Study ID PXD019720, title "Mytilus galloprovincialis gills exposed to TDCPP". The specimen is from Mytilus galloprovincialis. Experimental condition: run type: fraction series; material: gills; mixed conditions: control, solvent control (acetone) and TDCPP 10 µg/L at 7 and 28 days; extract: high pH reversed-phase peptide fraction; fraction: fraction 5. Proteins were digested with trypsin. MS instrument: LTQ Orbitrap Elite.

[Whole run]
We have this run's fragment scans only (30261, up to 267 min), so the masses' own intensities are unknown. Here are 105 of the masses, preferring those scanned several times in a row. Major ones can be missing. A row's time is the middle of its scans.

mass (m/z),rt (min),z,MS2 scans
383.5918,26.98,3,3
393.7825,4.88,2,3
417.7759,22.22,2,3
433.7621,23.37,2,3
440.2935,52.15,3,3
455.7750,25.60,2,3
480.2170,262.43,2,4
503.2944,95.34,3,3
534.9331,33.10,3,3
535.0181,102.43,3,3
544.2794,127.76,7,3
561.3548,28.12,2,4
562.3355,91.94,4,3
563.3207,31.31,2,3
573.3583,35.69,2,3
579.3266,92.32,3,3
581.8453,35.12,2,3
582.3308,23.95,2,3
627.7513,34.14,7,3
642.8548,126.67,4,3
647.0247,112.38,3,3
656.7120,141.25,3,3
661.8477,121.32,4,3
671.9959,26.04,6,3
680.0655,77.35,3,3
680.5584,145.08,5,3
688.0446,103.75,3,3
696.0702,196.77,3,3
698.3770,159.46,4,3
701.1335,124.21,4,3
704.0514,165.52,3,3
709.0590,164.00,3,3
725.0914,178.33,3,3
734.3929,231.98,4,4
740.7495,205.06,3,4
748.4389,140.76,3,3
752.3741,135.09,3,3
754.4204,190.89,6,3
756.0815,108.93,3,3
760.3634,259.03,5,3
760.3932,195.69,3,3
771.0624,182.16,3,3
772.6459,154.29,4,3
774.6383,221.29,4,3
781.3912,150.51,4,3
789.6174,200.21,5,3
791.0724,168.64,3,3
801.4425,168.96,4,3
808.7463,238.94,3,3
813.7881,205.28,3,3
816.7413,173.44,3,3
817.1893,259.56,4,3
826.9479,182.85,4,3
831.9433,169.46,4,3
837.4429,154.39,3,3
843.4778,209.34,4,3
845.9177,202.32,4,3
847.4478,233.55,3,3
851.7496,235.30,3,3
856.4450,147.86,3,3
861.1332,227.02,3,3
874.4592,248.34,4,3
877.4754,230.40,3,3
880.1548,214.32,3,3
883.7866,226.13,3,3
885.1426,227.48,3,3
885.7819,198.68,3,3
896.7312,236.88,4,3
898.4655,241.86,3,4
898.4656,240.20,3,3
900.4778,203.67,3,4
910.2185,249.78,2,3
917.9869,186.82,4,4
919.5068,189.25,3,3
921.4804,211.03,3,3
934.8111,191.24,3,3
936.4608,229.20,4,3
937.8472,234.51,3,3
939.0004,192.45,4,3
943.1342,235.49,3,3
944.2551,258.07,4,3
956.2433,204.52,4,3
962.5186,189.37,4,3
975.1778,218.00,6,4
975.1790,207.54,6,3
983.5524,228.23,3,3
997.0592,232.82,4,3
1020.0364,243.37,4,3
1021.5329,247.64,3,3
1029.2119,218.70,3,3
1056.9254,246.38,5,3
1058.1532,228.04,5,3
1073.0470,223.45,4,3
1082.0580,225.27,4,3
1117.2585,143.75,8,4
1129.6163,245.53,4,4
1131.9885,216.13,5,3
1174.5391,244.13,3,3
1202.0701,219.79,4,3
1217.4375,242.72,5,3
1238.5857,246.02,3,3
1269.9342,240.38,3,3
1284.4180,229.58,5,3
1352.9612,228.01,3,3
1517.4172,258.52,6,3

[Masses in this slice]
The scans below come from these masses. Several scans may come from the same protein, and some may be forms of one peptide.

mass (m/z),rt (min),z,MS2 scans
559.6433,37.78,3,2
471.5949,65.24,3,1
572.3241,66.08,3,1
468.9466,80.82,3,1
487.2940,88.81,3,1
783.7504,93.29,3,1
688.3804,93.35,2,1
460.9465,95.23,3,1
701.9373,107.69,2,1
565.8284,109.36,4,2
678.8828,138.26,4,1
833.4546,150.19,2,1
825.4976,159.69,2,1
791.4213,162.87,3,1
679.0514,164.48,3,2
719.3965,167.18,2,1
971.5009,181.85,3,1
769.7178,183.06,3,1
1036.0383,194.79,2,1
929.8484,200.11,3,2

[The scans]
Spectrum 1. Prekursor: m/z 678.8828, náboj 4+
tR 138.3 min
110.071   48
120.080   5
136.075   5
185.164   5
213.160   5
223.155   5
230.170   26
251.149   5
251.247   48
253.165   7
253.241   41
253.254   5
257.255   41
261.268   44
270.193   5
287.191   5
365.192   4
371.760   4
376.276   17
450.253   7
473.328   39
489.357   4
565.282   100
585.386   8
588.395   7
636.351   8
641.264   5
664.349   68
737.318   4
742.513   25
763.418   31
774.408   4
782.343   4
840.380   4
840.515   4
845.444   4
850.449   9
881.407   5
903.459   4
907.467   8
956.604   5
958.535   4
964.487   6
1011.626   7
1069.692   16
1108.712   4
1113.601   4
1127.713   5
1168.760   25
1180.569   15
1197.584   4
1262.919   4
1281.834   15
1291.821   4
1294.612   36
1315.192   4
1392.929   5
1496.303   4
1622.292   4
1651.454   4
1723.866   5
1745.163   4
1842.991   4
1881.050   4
Ions assigned: 110.071 [imm H] | 136.075 [imm Y] | 185.164 [internal LV-CO] | 213.160 [internal LV] | 223.155 [internal HL-CO] | 230.170 [whole tag] | 251.149 [internal HL] | 270.193 [internal LR] | 287.191 [b1] | 365.192 [internal NHL] | 371.760 [y4^2] | 376.276 [y1] | 450.253 [b2] | 473.328 [y2] | 565.282 [b3] | 636.351 [a4] | 664.349 [b4] | 742.513 [y4] | 763.418 [b5] | 840.515 [y5-NH3] | 850.449 [b6] | 907.467 [b7] | 956.604 [y6] | 964.487 [b8] | 1069.692 [y7] | 1168.760 [y8] | 1180.569 [b10] | 1281.834 [y9] | 1294.612 [b11]
Ranking:
* (+229.16)-GYDVVSGGTDNHLVLVDLRPK(+229.16) (firm)

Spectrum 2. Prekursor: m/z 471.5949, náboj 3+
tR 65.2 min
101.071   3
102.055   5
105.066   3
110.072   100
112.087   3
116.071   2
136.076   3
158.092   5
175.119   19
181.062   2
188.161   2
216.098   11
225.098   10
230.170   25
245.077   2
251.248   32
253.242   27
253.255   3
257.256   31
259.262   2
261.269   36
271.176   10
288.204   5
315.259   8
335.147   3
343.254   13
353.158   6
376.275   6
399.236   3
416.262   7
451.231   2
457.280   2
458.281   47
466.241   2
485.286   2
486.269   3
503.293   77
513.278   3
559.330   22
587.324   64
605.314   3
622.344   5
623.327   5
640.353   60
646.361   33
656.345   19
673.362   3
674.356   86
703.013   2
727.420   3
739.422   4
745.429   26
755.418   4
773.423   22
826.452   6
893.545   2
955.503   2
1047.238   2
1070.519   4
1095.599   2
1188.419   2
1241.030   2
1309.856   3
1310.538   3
Ions assigned: 101.071 [imm Q] | 102.055 [imm E] | 110.072 [imm H] | 112.087 [imm R-NH3] | 158.092 [y1-NH3] | 175.119 [y1] | 216.098 [internal SQ] | 225.098 [internal HS] | 230.170 [whole tag] | 245.077 [internal DE] | 271.176 [y2-NH3] | 288.204 [y2] | 315.259 [a1] | 335.147 [internal HSQ-H2O] | 343.254 [b1] | 353.158 [internal HSQ] | 399.236 [y3-NH3] | 416.262 [y3] | 458.281 [b2] | 466.241 [internal HSQL] | 485.286 [y4-H2O] | 486.269 [y4-NH3] | 503.293 [y4] | 559.330 [a3] | 587.324 [b3] | 622.344 [y5-H2O] | 623.327 [y5-NH3] | 640.353 [y5] | 646.361 [a4] | 656.345 [b4-H2O] | 674.356 [b4] | 739.422 [y6] | 745.429 [a5] | 755.418 [b5-H2O] | 773.423 [b5] | 826.452 [y7] | 955.503 [y8] | 1070.519 [y9]
Ranking:
* (+229.16)-IDESVHSQLR (firm)

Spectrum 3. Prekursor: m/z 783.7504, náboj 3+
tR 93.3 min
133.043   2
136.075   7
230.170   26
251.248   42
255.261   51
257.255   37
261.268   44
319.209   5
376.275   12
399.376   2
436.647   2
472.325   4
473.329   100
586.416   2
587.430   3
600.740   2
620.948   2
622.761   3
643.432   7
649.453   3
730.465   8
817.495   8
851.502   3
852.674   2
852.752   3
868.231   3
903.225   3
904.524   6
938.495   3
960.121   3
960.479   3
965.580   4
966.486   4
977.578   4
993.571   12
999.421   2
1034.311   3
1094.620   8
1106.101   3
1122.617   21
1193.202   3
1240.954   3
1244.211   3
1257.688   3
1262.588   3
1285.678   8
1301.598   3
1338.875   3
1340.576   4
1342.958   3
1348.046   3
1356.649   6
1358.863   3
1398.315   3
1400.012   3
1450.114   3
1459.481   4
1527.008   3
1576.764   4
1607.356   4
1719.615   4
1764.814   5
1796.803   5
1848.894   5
Ions assigned: 133.043 [imm C(cam)] | 136.075 [imm Y] | 230.170 [whole tag] | 376.275 [y1] | 473.329 [y2] | 586.416 [y3] | 587.430 [b1] | 643.432 [y4] | 730.465 [y5] | 817.495 [y6] | 904.524 [y7] | 965.580 [a4] | 993.571 [b4] | 1094.620 [a5] | 1122.617 [b5] | 1257.688 [a6] | 1285.678 [b6] | 1356.649 [y10]
Ranking:
* (+229.16)-K(+229.16)NYEEYC(+57.02)SSSGIPK(+229.16) (firm)

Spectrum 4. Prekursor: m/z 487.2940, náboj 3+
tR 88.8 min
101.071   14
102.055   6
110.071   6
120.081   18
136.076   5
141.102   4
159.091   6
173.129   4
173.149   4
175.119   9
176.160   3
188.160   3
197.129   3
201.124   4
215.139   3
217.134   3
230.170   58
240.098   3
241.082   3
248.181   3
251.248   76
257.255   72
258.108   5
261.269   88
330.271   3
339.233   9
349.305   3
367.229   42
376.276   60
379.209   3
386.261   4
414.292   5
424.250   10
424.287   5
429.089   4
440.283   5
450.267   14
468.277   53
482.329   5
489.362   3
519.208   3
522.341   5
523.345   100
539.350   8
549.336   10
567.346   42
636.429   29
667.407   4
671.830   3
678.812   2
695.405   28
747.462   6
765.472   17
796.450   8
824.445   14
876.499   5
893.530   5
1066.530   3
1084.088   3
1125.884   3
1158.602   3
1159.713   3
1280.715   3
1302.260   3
Ions assigned: 101.071 [imm Q] | 102.055 [imm E] | 110.071 [imm H] | 120.081 [imm F] | 173.129 [internal TV-CO] | 201.124 [internal TV] | 230.170 [whole tag] | 240.098 [internal QE-H2O] | 258.108 [internal QE] | 339.233 [a1] | 367.229 [b1] | 376.276 [y1] | 440.283 [a2] | 450.267 [b2-H2O] | 468.277 [b2] | 523.345 [y2] | 539.350 [a3] | 549.336 [b3-H2O] | 567.346 [b3] | 636.429 [y3] | 667.407 [a4] | 695.405 [b4] | 747.462 [y4-H2O] | 765.472 [y4] | 796.450 [a5] | 824.445 [b5] | 876.499 [y5-NH3] | 893.530 [y5]
Ranking:
* (+229.16)-HTVQEIFK(+229.16) (firm)

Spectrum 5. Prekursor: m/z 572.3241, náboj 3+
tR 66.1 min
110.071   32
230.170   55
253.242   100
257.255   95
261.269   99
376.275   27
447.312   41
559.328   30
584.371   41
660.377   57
Ions assigned: 110.071 [imm H] | 230.170 [whole tag] | 376.275 [y1] | 447.312 [y2] | 559.328 [b3] | 584.371 [y3] | 660.377 [b4]
Ranking:
* (+229.16)-DTITPM(+15.99)VQHAK(+229.16) (firm)

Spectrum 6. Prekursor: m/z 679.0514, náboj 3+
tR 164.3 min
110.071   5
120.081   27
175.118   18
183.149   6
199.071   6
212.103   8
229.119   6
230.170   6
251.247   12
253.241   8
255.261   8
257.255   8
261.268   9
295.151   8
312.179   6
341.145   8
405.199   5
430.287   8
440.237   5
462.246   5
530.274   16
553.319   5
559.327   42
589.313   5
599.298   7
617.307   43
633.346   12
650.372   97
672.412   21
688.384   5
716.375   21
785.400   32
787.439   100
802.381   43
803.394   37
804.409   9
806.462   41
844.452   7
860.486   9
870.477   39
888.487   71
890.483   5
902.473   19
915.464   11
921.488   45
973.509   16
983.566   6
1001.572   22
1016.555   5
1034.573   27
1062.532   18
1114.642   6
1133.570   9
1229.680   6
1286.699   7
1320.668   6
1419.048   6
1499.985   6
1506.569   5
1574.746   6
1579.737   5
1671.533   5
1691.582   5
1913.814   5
Ions assigned: 110.071 [imm H] | 175.118 [y1] | 229.119 [internal VE] | 230.170 [whole tag] | 295.151 [y2-NH3] | 312.179 [y2] | 430.287 [b2] | 440.237 [y3] | 553.319 [y4] | 559.327 [b3] | 633.346 [y5-NH3] | 650.372 [y5] | 672.412 [b4] | 787.439 [b5] | 806.462 [y7] | 844.452 [y15-NH3^2] | 860.486 [a6] | 870.477 [b6-H2O] | 888.487 [b6] | 921.488 [y8] | 983.566 [b7-H2O] | 1001.572 [b7] | 1016.555 [y9-H2O] | 1034.573 [y9] | 1229.680 [b9] | 1286.699 [b10]
Ranking:
* (+229.16)-TVELDTLLDGVPIQHR (firm)

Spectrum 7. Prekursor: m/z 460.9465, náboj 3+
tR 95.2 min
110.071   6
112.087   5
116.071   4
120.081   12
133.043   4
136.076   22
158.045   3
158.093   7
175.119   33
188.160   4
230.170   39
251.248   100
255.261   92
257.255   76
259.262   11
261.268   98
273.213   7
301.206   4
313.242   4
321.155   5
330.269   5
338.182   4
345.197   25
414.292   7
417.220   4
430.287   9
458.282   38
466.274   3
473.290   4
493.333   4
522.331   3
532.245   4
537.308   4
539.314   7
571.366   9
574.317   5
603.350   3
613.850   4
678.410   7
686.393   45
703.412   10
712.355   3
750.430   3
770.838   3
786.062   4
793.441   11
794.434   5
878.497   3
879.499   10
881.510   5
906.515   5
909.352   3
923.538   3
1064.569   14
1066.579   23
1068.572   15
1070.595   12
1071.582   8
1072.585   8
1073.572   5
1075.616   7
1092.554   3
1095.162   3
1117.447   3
Ions assigned: 112.087 [imm R-NH3] | 136.076 [imm Y] | 158.093 [y1-NH3] | 175.119 [y1] | 230.170 [whole tag] | 321.155 [y2-NH3] | 338.182 [y2] | 345.197 [b1] | 430.287 [a2] | 458.282 [b2] | 522.331 [b5^2] | 571.366 [b3] | 678.410 [y3-NH3] | 686.393 [b4] | 793.441 [y4-NH3]
Ranking:
* (+229.16)-DLIDK(+229.16)YR (good)

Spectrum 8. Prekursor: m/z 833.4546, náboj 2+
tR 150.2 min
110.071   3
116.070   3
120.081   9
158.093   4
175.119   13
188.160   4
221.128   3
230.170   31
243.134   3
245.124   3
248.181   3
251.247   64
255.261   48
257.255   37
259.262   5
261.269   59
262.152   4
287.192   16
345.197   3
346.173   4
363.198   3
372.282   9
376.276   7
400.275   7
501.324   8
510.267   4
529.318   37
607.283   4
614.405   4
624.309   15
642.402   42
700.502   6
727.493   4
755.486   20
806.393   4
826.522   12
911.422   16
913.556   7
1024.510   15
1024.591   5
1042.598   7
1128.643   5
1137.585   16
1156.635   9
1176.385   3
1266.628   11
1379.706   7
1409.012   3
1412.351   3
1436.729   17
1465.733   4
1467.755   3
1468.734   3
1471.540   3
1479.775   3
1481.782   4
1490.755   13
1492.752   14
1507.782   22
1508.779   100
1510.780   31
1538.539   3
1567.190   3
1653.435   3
Ions assigned: 120.081 [imm F] | 158.093 [y1-NH3] | 175.119 [y1] | 230.170 [whole tag] | 245.124 [y2-NH3] | 262.152 [y2] | 287.192 [b1] | 346.173 [y3-NH3] | 363.198 [y3] | 372.282 [a2] | 400.275 [b2] | 501.324 [a3] | 510.267 [y4] | 529.318 [b3] | 607.283 [y5-NH3] | 614.405 [a4] | 624.309 [y5] | 642.402 [b4] | 727.493 [a5] | 755.486 [b5] | 826.522 [b6] | 911.422 [y8] | 913.556 [b7] | 1024.510 [y9] | 1024.591 [b8-H2O] | 1042.598 [b8] | 1128.643 [a9] | 1137.585 [y10] | 1156.635 [b9] | 1266.628 [y11] | 1379.706 [y12]
Ranking:
* (+229.16)-GLELIASENFTSR (firm)

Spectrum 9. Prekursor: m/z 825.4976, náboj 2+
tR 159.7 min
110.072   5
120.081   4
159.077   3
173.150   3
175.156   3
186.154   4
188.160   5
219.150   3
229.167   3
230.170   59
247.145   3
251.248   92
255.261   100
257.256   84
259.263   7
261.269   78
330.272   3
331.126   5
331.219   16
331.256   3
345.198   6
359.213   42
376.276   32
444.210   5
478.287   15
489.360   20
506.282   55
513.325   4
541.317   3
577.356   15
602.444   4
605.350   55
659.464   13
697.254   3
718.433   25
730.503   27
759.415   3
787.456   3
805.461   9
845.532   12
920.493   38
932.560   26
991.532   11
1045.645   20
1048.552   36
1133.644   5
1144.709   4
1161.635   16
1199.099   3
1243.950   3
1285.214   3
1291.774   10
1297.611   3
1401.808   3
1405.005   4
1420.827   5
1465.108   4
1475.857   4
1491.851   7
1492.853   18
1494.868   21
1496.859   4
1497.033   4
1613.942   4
Ions assigned: 120.081 [imm F] | 219.150 [internal FV-CO] | 230.170 [whole tag] | 247.145 [internal FV] | 331.126 [internal SDAG] | 331.219 [a1] | 359.213 [b1] | 376.276 [y1] | 478.287 [a2] | 489.360 [y2] | 506.282 [b2] | 577.356 [a3] | 602.444 [y3] | 605.350 [b3] | 659.464 [y4] | 718.433 [b4] | 730.503 [y5] | 787.456 [b5-H2O] | 805.461 [b5] | 845.532 [y6] | 920.493 [b6] | 932.560 [y7] | 991.532 [b7] | 1045.645 [y8] | 1048.552 [b8] | 1133.644 [a9] | 1144.709 [y9] | 1161.635 [b9] | 1291.774 [y10]
Ranking:
* (+229.16)-EFVISDAGIIK(+229.16) (firm)

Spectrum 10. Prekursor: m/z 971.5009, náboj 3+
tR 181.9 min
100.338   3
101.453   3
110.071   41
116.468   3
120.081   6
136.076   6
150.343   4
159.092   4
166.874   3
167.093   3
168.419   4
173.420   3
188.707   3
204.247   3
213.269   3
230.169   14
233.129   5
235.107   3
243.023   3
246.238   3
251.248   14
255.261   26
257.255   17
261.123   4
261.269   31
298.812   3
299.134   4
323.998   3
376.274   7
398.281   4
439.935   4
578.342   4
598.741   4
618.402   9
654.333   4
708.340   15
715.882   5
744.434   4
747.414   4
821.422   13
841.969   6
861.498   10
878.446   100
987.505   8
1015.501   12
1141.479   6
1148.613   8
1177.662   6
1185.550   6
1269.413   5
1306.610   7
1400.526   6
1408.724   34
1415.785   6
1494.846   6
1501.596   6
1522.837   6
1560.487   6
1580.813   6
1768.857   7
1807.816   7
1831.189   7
Ions assigned: 110.071 [imm H] | 120.081 [imm F] | 136.076 [imm Y] | 159.092 [imm W] | 230.169 [whole tag] | 233.129 [internal PY-CO] | 235.107 [internal YA] | 261.123 [internal PY] | 376.274 [y1] | 618.402 [y3] | 708.340 [b4] | 821.422 [b5] | 861.498 [y5] | 878.446 [b6] | 987.505 [a7] | 1015.501 [b7] | 1148.613 [y8] | 1306.610 [b10] | 1408.724 [y10]
Ranking:
* (+229.16)-SDFELGHYAGVVPYGTEGWLEK(+229.16) (good)

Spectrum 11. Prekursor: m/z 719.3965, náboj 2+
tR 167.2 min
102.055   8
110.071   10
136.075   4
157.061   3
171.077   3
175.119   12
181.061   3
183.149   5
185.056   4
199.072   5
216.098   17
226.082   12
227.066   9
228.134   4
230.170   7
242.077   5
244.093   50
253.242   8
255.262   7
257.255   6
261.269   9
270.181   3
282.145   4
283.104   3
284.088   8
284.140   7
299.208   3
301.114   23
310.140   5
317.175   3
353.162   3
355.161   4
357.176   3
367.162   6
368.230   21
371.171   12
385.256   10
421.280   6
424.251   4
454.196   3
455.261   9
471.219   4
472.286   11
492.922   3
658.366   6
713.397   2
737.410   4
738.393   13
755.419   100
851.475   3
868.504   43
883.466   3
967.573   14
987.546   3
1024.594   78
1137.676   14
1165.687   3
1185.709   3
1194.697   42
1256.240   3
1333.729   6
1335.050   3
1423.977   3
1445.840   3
Ions assigned: 102.055 [imm E] | 175.119 [y1] | 216.098 [a2] | 226.082 [b2-H2O] | 227.066 [b2-NH3] | 228.134 [internal GLG] | 244.093 [b2] | 270.181 [internal LGV] | 283.104 [b3-H2O] | 284.088 [b3-NH3] | 284.140 [internal PW] | 301.114 [b3] | 353.162 [internal PWS-H2O] | 357.176 [internal EGLG] | 368.230 [y3-NH3] | 371.171 [internal PWS] | 385.256 [y3] | 454.196 [b5-NH3] | 455.261 [y4-NH3] | 471.219 [b5] | 472.286 [y4] | 658.366 [y5] | 737.410 [y6-H2O] | 738.393 [y6-NH3] | 755.419 [y6] | 851.475 [y7-NH3] | 868.504 [y7] | 967.573 [y8] | 1024.594 [y9] | 1137.676 [y10] | 1194.697 [y11]
Ranking:
* NEGLGVLPWSPLR (firm)

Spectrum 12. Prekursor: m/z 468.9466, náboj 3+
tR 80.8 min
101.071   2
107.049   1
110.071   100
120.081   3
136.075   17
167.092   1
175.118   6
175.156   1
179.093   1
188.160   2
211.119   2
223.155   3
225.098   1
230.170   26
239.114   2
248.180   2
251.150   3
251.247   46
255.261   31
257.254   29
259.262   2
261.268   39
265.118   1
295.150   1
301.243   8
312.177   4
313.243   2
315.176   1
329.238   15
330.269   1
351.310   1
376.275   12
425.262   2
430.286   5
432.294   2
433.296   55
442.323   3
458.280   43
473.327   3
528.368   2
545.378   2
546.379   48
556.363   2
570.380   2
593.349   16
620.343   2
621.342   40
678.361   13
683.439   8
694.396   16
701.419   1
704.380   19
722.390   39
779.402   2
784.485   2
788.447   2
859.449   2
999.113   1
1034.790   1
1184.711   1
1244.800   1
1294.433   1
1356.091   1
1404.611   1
Ions assigned: 110.071 [imm H] | 136.075 [imm Y] | 211.119 [internal TH-CO] | 223.155 [internal HL-CO] | 230.170 [whole tag] | 239.114 [internal TH] | 251.150 [internal HL] | 265.118 [internal YT] | 301.243 [a1] | 329.238 [b1] | 376.275 [y1] | 430.286 [a2] | 433.296 [y2] | 458.280 [b2] | 528.368 [y3-H2O] | 546.379 [y3] | 593.349 [a3] | 621.342 [b3] | 683.439 [y4] | 694.396 [a4] | 704.380 [b4-H2O] | 722.390 [b4] | 784.485 [y5] | 859.449 [b5]
Ranking:
* (+229.16)-VEYTHLGK(+229.16) (firm)

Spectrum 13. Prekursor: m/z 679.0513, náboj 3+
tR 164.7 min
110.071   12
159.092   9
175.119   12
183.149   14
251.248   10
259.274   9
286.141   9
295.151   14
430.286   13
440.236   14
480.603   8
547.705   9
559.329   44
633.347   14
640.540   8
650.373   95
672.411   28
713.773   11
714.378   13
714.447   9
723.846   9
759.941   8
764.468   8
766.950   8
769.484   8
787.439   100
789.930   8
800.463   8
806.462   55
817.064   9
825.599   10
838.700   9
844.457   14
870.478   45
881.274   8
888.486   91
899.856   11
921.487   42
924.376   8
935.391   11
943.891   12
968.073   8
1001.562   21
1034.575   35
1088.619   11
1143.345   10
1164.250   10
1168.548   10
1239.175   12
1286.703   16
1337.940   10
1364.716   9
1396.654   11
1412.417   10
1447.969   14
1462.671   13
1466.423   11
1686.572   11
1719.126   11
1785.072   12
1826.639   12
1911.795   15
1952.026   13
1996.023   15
Same precursor as scan 6 and at about the same time. Recurring here: scan 6's b7, b10, y1, y3, y5, y7, y8 and y9.
Ions assigned: 110.071 [imm H] | 175.119 [y1] | 286.141 [internal LDG] | 295.151 [y2-NH3] | 430.286 [b2] | 440.236 [y3] | 559.329 [b3] | 633.347 [y5-NH3] | 650.373 [y5] | 672.411 [b4] | 787.439 [b5] | 806.462 [y7] | 844.457 [y15-NH3^2] | 870.478 [b6-H2O] | 888.486 [b6] | 921.487 [y8] | 1001.562 [b7] | 1034.575 [y9] | 1286.703 [b10]
Ranking:
* (+229.16)-TVELDTLLDGVPIQHR (firm)

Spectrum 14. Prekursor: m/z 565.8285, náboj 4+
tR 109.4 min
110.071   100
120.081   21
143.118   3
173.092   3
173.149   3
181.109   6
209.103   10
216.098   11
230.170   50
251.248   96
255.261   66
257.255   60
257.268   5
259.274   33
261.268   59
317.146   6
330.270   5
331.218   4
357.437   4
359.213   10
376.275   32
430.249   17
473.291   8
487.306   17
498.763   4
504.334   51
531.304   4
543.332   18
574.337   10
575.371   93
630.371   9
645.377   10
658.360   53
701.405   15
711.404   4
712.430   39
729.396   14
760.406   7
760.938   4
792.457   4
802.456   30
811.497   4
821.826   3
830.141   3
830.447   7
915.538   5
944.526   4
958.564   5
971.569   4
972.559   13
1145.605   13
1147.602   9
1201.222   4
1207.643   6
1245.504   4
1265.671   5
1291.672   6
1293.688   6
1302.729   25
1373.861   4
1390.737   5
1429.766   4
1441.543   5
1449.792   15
Ions assigned: 110.071 [imm H] | 120.081 [imm F] | 173.092 [internal AT] | 181.109 [internal HA-CO] | 209.103 [internal HA] | 230.170 [whole tag] | 331.218 [a1] | 359.213 [b1] | 376.275 [y1] | 430.249 [b2] | 473.291 [internal K(+229.16)D] | 487.306 [y2-NH3] | 504.334 [y2] | 543.332 [b3] | 574.337 [internal TK(+229.16)D] | 575.371 [y3] | 645.377 [internal DATK(+229.16)] | 658.360 [b4] | 701.405 [a5] | 712.430 [y4] | 729.396 [b5] | 811.497 [y5] | 830.447 [b6] | 958.564 [y6] | 1302.729 [b8] | 1449.792 [b9]
Ranking:
* (+229.16)-EALDATK(+229.16)DFVHAQK(+229.16) (firm)

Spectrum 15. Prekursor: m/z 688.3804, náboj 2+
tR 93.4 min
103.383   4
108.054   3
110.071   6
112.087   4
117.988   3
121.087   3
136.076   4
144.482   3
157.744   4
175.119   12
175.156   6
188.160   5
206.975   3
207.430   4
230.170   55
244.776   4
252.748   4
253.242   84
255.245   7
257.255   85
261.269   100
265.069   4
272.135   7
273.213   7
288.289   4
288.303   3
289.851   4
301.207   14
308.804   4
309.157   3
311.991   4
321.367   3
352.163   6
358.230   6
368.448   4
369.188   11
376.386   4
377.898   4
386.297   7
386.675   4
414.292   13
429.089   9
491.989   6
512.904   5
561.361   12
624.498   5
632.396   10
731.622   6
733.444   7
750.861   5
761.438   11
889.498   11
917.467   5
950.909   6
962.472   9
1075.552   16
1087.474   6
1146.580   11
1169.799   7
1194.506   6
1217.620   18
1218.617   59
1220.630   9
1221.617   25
Ions assigned: 112.087 [imm R-NH3] | 175.119 [y1] | 230.170 [whole tag] | 272.135 [y2-NH3] | 273.213 [a1] | 301.207 [b1] | 369.188 [y3-NH3] | 386.297 [a2] | 414.292 [b2] | 561.361 [b3] | 632.396 [b4] | 733.444 [a5] | 761.438 [b5] | 889.498 [b6] | 962.472 [y8] | 1075.552 [y9]
Ranking:
* (+229.16)-ALFAEQTPNR (firm)

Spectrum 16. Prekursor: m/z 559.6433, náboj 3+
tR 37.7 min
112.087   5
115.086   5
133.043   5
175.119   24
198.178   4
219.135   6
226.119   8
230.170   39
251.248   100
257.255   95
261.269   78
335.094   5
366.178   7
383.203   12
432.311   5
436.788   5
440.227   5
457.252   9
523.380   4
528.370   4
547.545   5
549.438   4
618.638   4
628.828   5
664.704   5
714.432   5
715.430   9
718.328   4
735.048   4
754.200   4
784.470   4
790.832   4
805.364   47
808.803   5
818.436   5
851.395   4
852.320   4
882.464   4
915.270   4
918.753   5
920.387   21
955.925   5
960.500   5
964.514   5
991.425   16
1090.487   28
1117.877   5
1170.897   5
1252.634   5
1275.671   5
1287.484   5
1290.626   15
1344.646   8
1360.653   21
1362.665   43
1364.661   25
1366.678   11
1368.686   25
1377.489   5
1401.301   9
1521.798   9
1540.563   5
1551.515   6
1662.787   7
Ions assigned: 112.087 [imm R-NH3] | 133.043 [imm C(cam)] | 175.119 [y1] | 230.170 [whole tag] | 383.203 [y3-NH3] | 436.788 [b4^2] | 440.227 [y4-NH3] | 457.252 [y4] | 718.328 [y6] | 805.364 [y7] | 920.387 [y8] | 991.425 [y9] | 1090.487 [y10]
Ranking:
* (+229.16)-K(+229.16)VADSC(+57.02)TGPQR (firm)

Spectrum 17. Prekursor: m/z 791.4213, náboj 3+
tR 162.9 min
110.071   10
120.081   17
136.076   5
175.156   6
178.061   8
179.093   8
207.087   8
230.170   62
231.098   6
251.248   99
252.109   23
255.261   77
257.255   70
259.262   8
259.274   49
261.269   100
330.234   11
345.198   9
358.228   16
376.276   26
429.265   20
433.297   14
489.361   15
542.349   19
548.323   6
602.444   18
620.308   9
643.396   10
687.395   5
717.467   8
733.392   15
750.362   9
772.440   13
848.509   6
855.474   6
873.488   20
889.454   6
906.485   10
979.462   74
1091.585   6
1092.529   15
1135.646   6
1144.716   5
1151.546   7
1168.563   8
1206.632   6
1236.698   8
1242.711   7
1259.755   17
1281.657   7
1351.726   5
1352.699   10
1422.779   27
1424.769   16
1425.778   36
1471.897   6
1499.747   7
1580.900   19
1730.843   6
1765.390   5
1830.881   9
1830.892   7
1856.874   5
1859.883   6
Ions assigned: 120.081 [imm F] | 230.170 [whole tag] | 330.234 [a1] | 358.228 [b1] | 376.276 [y1] | 429.265 [b2] | 433.297 [y2] | 542.349 [b3] | 548.323 [y3] | 643.396 [b4] | 687.395 [y4-NH3] | 772.440 [b5] | 855.474 [b6-H2O] | 873.488 [b6] | 889.454 [y6-NH3] | 906.485 [y6] | 1091.585 [b8] | 1151.546 [y8-NH3] | 1168.563 [y8] | 1281.657 [y9] | 1351.726 [b10] | 1352.699 [y10] | 1830.892 [y14]
Ranking:
* (+229.16)-QAITETFALFDSDRDGK(+229.16) (firm)

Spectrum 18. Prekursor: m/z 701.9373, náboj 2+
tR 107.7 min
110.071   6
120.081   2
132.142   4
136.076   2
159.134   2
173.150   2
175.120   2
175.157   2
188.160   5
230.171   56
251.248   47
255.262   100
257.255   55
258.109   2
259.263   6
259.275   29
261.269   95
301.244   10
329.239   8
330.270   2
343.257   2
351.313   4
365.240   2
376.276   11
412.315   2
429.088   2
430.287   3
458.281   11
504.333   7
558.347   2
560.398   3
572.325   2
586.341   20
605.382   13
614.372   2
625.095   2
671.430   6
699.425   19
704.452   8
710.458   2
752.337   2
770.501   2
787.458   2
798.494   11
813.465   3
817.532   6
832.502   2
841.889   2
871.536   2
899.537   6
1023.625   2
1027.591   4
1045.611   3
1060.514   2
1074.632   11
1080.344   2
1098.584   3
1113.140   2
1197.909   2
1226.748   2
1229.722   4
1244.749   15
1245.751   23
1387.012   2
Ions assigned: 230.171 [whole tag] | 301.244 [a1] | 329.239 [b1] | 376.276 [y1] | 430.287 [a2] | 458.281 [b2] | 504.333 [y2] | 558.347 [a3] | 586.341 [b3] | 605.382 [y3] | 671.430 [a4] | 699.425 [b4] | 704.452 [y4] | 770.501 [a5] | 798.494 [b5] | 817.532 [y5] | 899.537 [b6] | 1027.591 [b7] | 1074.632 [y7]
Ranking:
* (+229.16)-VEQLVTQK(+229.16) (firm)

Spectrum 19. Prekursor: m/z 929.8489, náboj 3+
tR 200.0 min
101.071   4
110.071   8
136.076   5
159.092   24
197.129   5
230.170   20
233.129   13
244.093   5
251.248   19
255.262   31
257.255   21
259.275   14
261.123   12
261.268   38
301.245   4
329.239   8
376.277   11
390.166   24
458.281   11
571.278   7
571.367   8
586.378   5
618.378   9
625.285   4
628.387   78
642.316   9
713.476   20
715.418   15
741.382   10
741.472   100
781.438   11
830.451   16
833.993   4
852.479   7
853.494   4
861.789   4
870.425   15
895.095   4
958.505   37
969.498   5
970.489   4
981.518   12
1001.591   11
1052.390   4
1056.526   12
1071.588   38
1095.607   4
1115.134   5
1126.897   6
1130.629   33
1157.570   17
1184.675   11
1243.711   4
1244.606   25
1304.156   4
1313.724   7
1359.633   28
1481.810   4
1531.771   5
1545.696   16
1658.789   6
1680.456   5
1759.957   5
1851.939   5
Ions assigned: 101.071 [imm Q] | 136.076 [imm Y] | 230.170 [whole tag] | 301.245 [a1] | 329.239 [b1] | 376.277 [y1] | 586.378 [b4] | 618.378 [y4] | 715.418 [b5] | 781.438 [y5] | 830.451 [b6] | 852.479 [y6] | 958.505 [b7] | 981.518 [y7] | 1071.588 [b8] | 1184.675 [b9]
Ranking:
* (+229.16)-VGSLEDQIIQANPVLEAYGNAK(+229.16) (firm)
Another precursor seems to contribute: (+229.16)-VELGIPYELWDSTSVEVAHMQR (3+, m/z 930.14): 458.281 [b2] | 571.278 [y4] | 571.367 [b3] | 628.387 [b4] | 642.316 [y5] | 741.382 [y6] | 741.472 [b5] | 870.425 [y7] | 969.498 [y8] | 1001.591 [b7] | 1056.526 [y9] | 1130.629 [b8] | 1157.570 [y10] | 1243.711 [b9] | 1244.606 [y11] | 1359.633 [y12] | 1658.789 [y14]

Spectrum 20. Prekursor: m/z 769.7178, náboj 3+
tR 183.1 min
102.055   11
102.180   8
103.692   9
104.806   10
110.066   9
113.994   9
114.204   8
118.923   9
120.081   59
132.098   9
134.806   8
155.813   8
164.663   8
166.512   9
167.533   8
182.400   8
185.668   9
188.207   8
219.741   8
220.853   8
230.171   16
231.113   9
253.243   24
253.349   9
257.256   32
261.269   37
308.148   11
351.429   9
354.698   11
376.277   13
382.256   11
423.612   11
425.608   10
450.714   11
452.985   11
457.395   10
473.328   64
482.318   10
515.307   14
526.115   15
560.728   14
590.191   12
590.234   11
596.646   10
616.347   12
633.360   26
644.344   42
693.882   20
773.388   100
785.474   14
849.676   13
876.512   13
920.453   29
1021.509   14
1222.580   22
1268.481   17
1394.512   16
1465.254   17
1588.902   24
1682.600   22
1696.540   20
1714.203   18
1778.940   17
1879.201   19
Ions assigned: 102.055 [imm E] | 120.081 [imm F] | 230.171 [whole tag] | 376.277 [y1] | 473.328 [y2] | 515.307 [b3] | 616.347 [a4] | 633.360 [y3] | 644.344 [b4] | 773.388 [b5] | 920.453 [b6] | 1021.509 [b7] | 1222.580 [b9]
Ranking:
* (+229.16)-GDIEEFTSNFSFAC(+57.02)PK(+229.16) (firm)

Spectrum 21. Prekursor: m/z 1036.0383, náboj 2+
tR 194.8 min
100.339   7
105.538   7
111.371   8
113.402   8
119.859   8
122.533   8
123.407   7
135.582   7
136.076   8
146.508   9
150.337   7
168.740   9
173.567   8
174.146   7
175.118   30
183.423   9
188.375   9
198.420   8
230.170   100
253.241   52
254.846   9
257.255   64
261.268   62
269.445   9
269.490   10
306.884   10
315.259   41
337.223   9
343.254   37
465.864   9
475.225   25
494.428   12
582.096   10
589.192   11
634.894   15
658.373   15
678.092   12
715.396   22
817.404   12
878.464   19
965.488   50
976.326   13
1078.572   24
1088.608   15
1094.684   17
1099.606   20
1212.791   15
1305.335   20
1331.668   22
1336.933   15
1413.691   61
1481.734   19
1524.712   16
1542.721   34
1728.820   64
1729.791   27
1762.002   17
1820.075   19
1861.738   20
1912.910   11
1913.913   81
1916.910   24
Ions assigned: 136.076 [imm Y] | 175.118 [y1] | 230.170 [whole tag] | 315.259 [a1] | 343.254 [b1] | 475.225 [y4] | 658.373 [b3] | 715.396 [b4] | 878.464 [b5] | 965.488 [b6] | 1078.572 [b7] | 1413.691 [y12] | 1524.712 [y13-H2O] | 1542.721 [y13] | 1728.820 [y14]
Ranking:
* (+229.16)-IWEGYSLLYIEGNER (firm)

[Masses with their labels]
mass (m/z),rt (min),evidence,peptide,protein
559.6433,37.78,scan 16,(+229.16)-K(+229.16)VADSC(+57.02)TGPQR,Vinculin (A0A8B6BJ49)
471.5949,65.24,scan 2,(+229.16)-IDESVHSQLR,Eukaryotic translation initiation factor 3 subunit L (A0A8B6FQN1)
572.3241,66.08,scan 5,(+229.16)-DTITPM(+15.99)VQHAK(+229.16),Vinculin (A0A8B6BJ49)
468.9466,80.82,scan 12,(+229.16)-VEYTHLGK(+229.16),NADP-dependent oxidoreductase domain-containing protein (A0A8B6GN13)
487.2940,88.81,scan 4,(+229.16)-HTVQEIFK(+229.16),Vinculin (A0A8B6BJ49)
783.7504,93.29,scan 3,(+229.16)-K(+229.16)NYEEYC(+57.02)SSSGIPK(+229.16),Cytosolic fatty-acid binding proteins domain-containing protein (A0A8B6GTM6)
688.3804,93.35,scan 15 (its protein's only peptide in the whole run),(+229.16)-ALFAEQTPNR,BTB domain-containing protein (A0A8B6CHR8) (rests on one peptide)
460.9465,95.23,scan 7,(+229.16)-DLIDK(+229.16)YR,Cytosolic fatty-acid binding proteins domain-containing protein (A0A8B6GTM6)
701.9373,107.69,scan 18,(+229.16)-VEQLVTQK(+229.16),Myosin heavy chain 6/7 (A0A8B6H9X2)
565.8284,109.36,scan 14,(+229.16)-EALDATK(+229.16)DFVHAQK(+229.16),ATP synthase subunit b (A0A8B6F178)
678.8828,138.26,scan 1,(+229.16)-GYDVVSGGTDNHLVLVDLRPK(+229.16),Serine hydroxymethyltransferase (A0A8B6GKD8)
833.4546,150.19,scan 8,(+229.16)-GLELIASENFTSR,Serine hydroxymethyltransferase (A0A8B6GKD8)
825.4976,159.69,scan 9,(+229.16)-EFVISDAGIIK(+229.16),Serine hydroxymethyltransferase (A0A8B6GKD8)
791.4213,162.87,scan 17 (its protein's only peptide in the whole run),(+229.16)-QAITETFALFDSDRDGK(+229.16),Calmodulin (A0A8B6DEW6) (rests on one peptide)
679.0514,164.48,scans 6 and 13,(+229.16)-TVELDTLLDGVPIQHR,Actin-modulator (A0A8B6E885)
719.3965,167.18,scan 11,NEGLGVLPWSPLR,NADP-dependent oxidoreductase domain-containing protein (A0A8B6GN13)
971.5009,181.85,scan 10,(+229.16)-SDFELGHYAGVVPYGTEGWLEK(+229.16),Myosin heavy chain 6/7 (A0A8B6H9X2)
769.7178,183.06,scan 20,(+229.16)-GDIEEFTSNFSFAC(+57.02)PK(+229.16),Eukaryotic translation initiation factor 3 subunit L (A0A8B6FQN1)
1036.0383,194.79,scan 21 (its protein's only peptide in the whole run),(+229.16)-IWEGYSLLYIEGNER,"Collagen, type IV, alpha (A0A8B6CLB1) (rests on one peptide)"
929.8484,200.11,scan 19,(+229.16)-VGSLEDQIIQANPVLEAYGNAK(+229.16),Myosin heavy chain 6/7 (A0A8B6H9X2)

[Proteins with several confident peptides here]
- Scans 1, 8 and 9: 3 peptides of Serine hydroxymethyltransferase (MGAL_10B048734, A0A8B6GKD8). These scans cover residues 51-63, 349-369 and 450-460 of its 484 residues.
- Scans 2 and 20: 2 peptides of Eukaryotic translation initiation factor 3 subunit L (MGAL_10B042192, A0A8B6FQN1). These scans cover residues 357-366 and 379-394 of its 536 residues.
- Scans 3 and 7: 2 peptides of Cytosolic fatty-acid binding proteins domain-containing protein (MGAL_10B012993, A0A8B6GTM6). These scans cover residues 16-36 of its 138 residues.
- Scans 4, 5 and 16: 3 peptides of Vinculin (MGAL_10B058989, A0A8B6BJ49). These scans cover residues 420-430, 549-556 and 685-695 of its 972 residues.
- Scans 10, 18 and 19: 3 peptides of Myosin heavy chain 6/7 (MGAL_10B042719, A0A8B6H9X2). These scans cover residues 1810-1831, 2170-2191 and 2495-2502 of its 3531 residues.
- Scans 11 and 12: 2 peptides of NADP-dependent oxidoreductase domain-containing protein (MGAL_10B063621, A0A8B6GN13). These scans cover residues 10-17 and 218-230 of its 375 residues.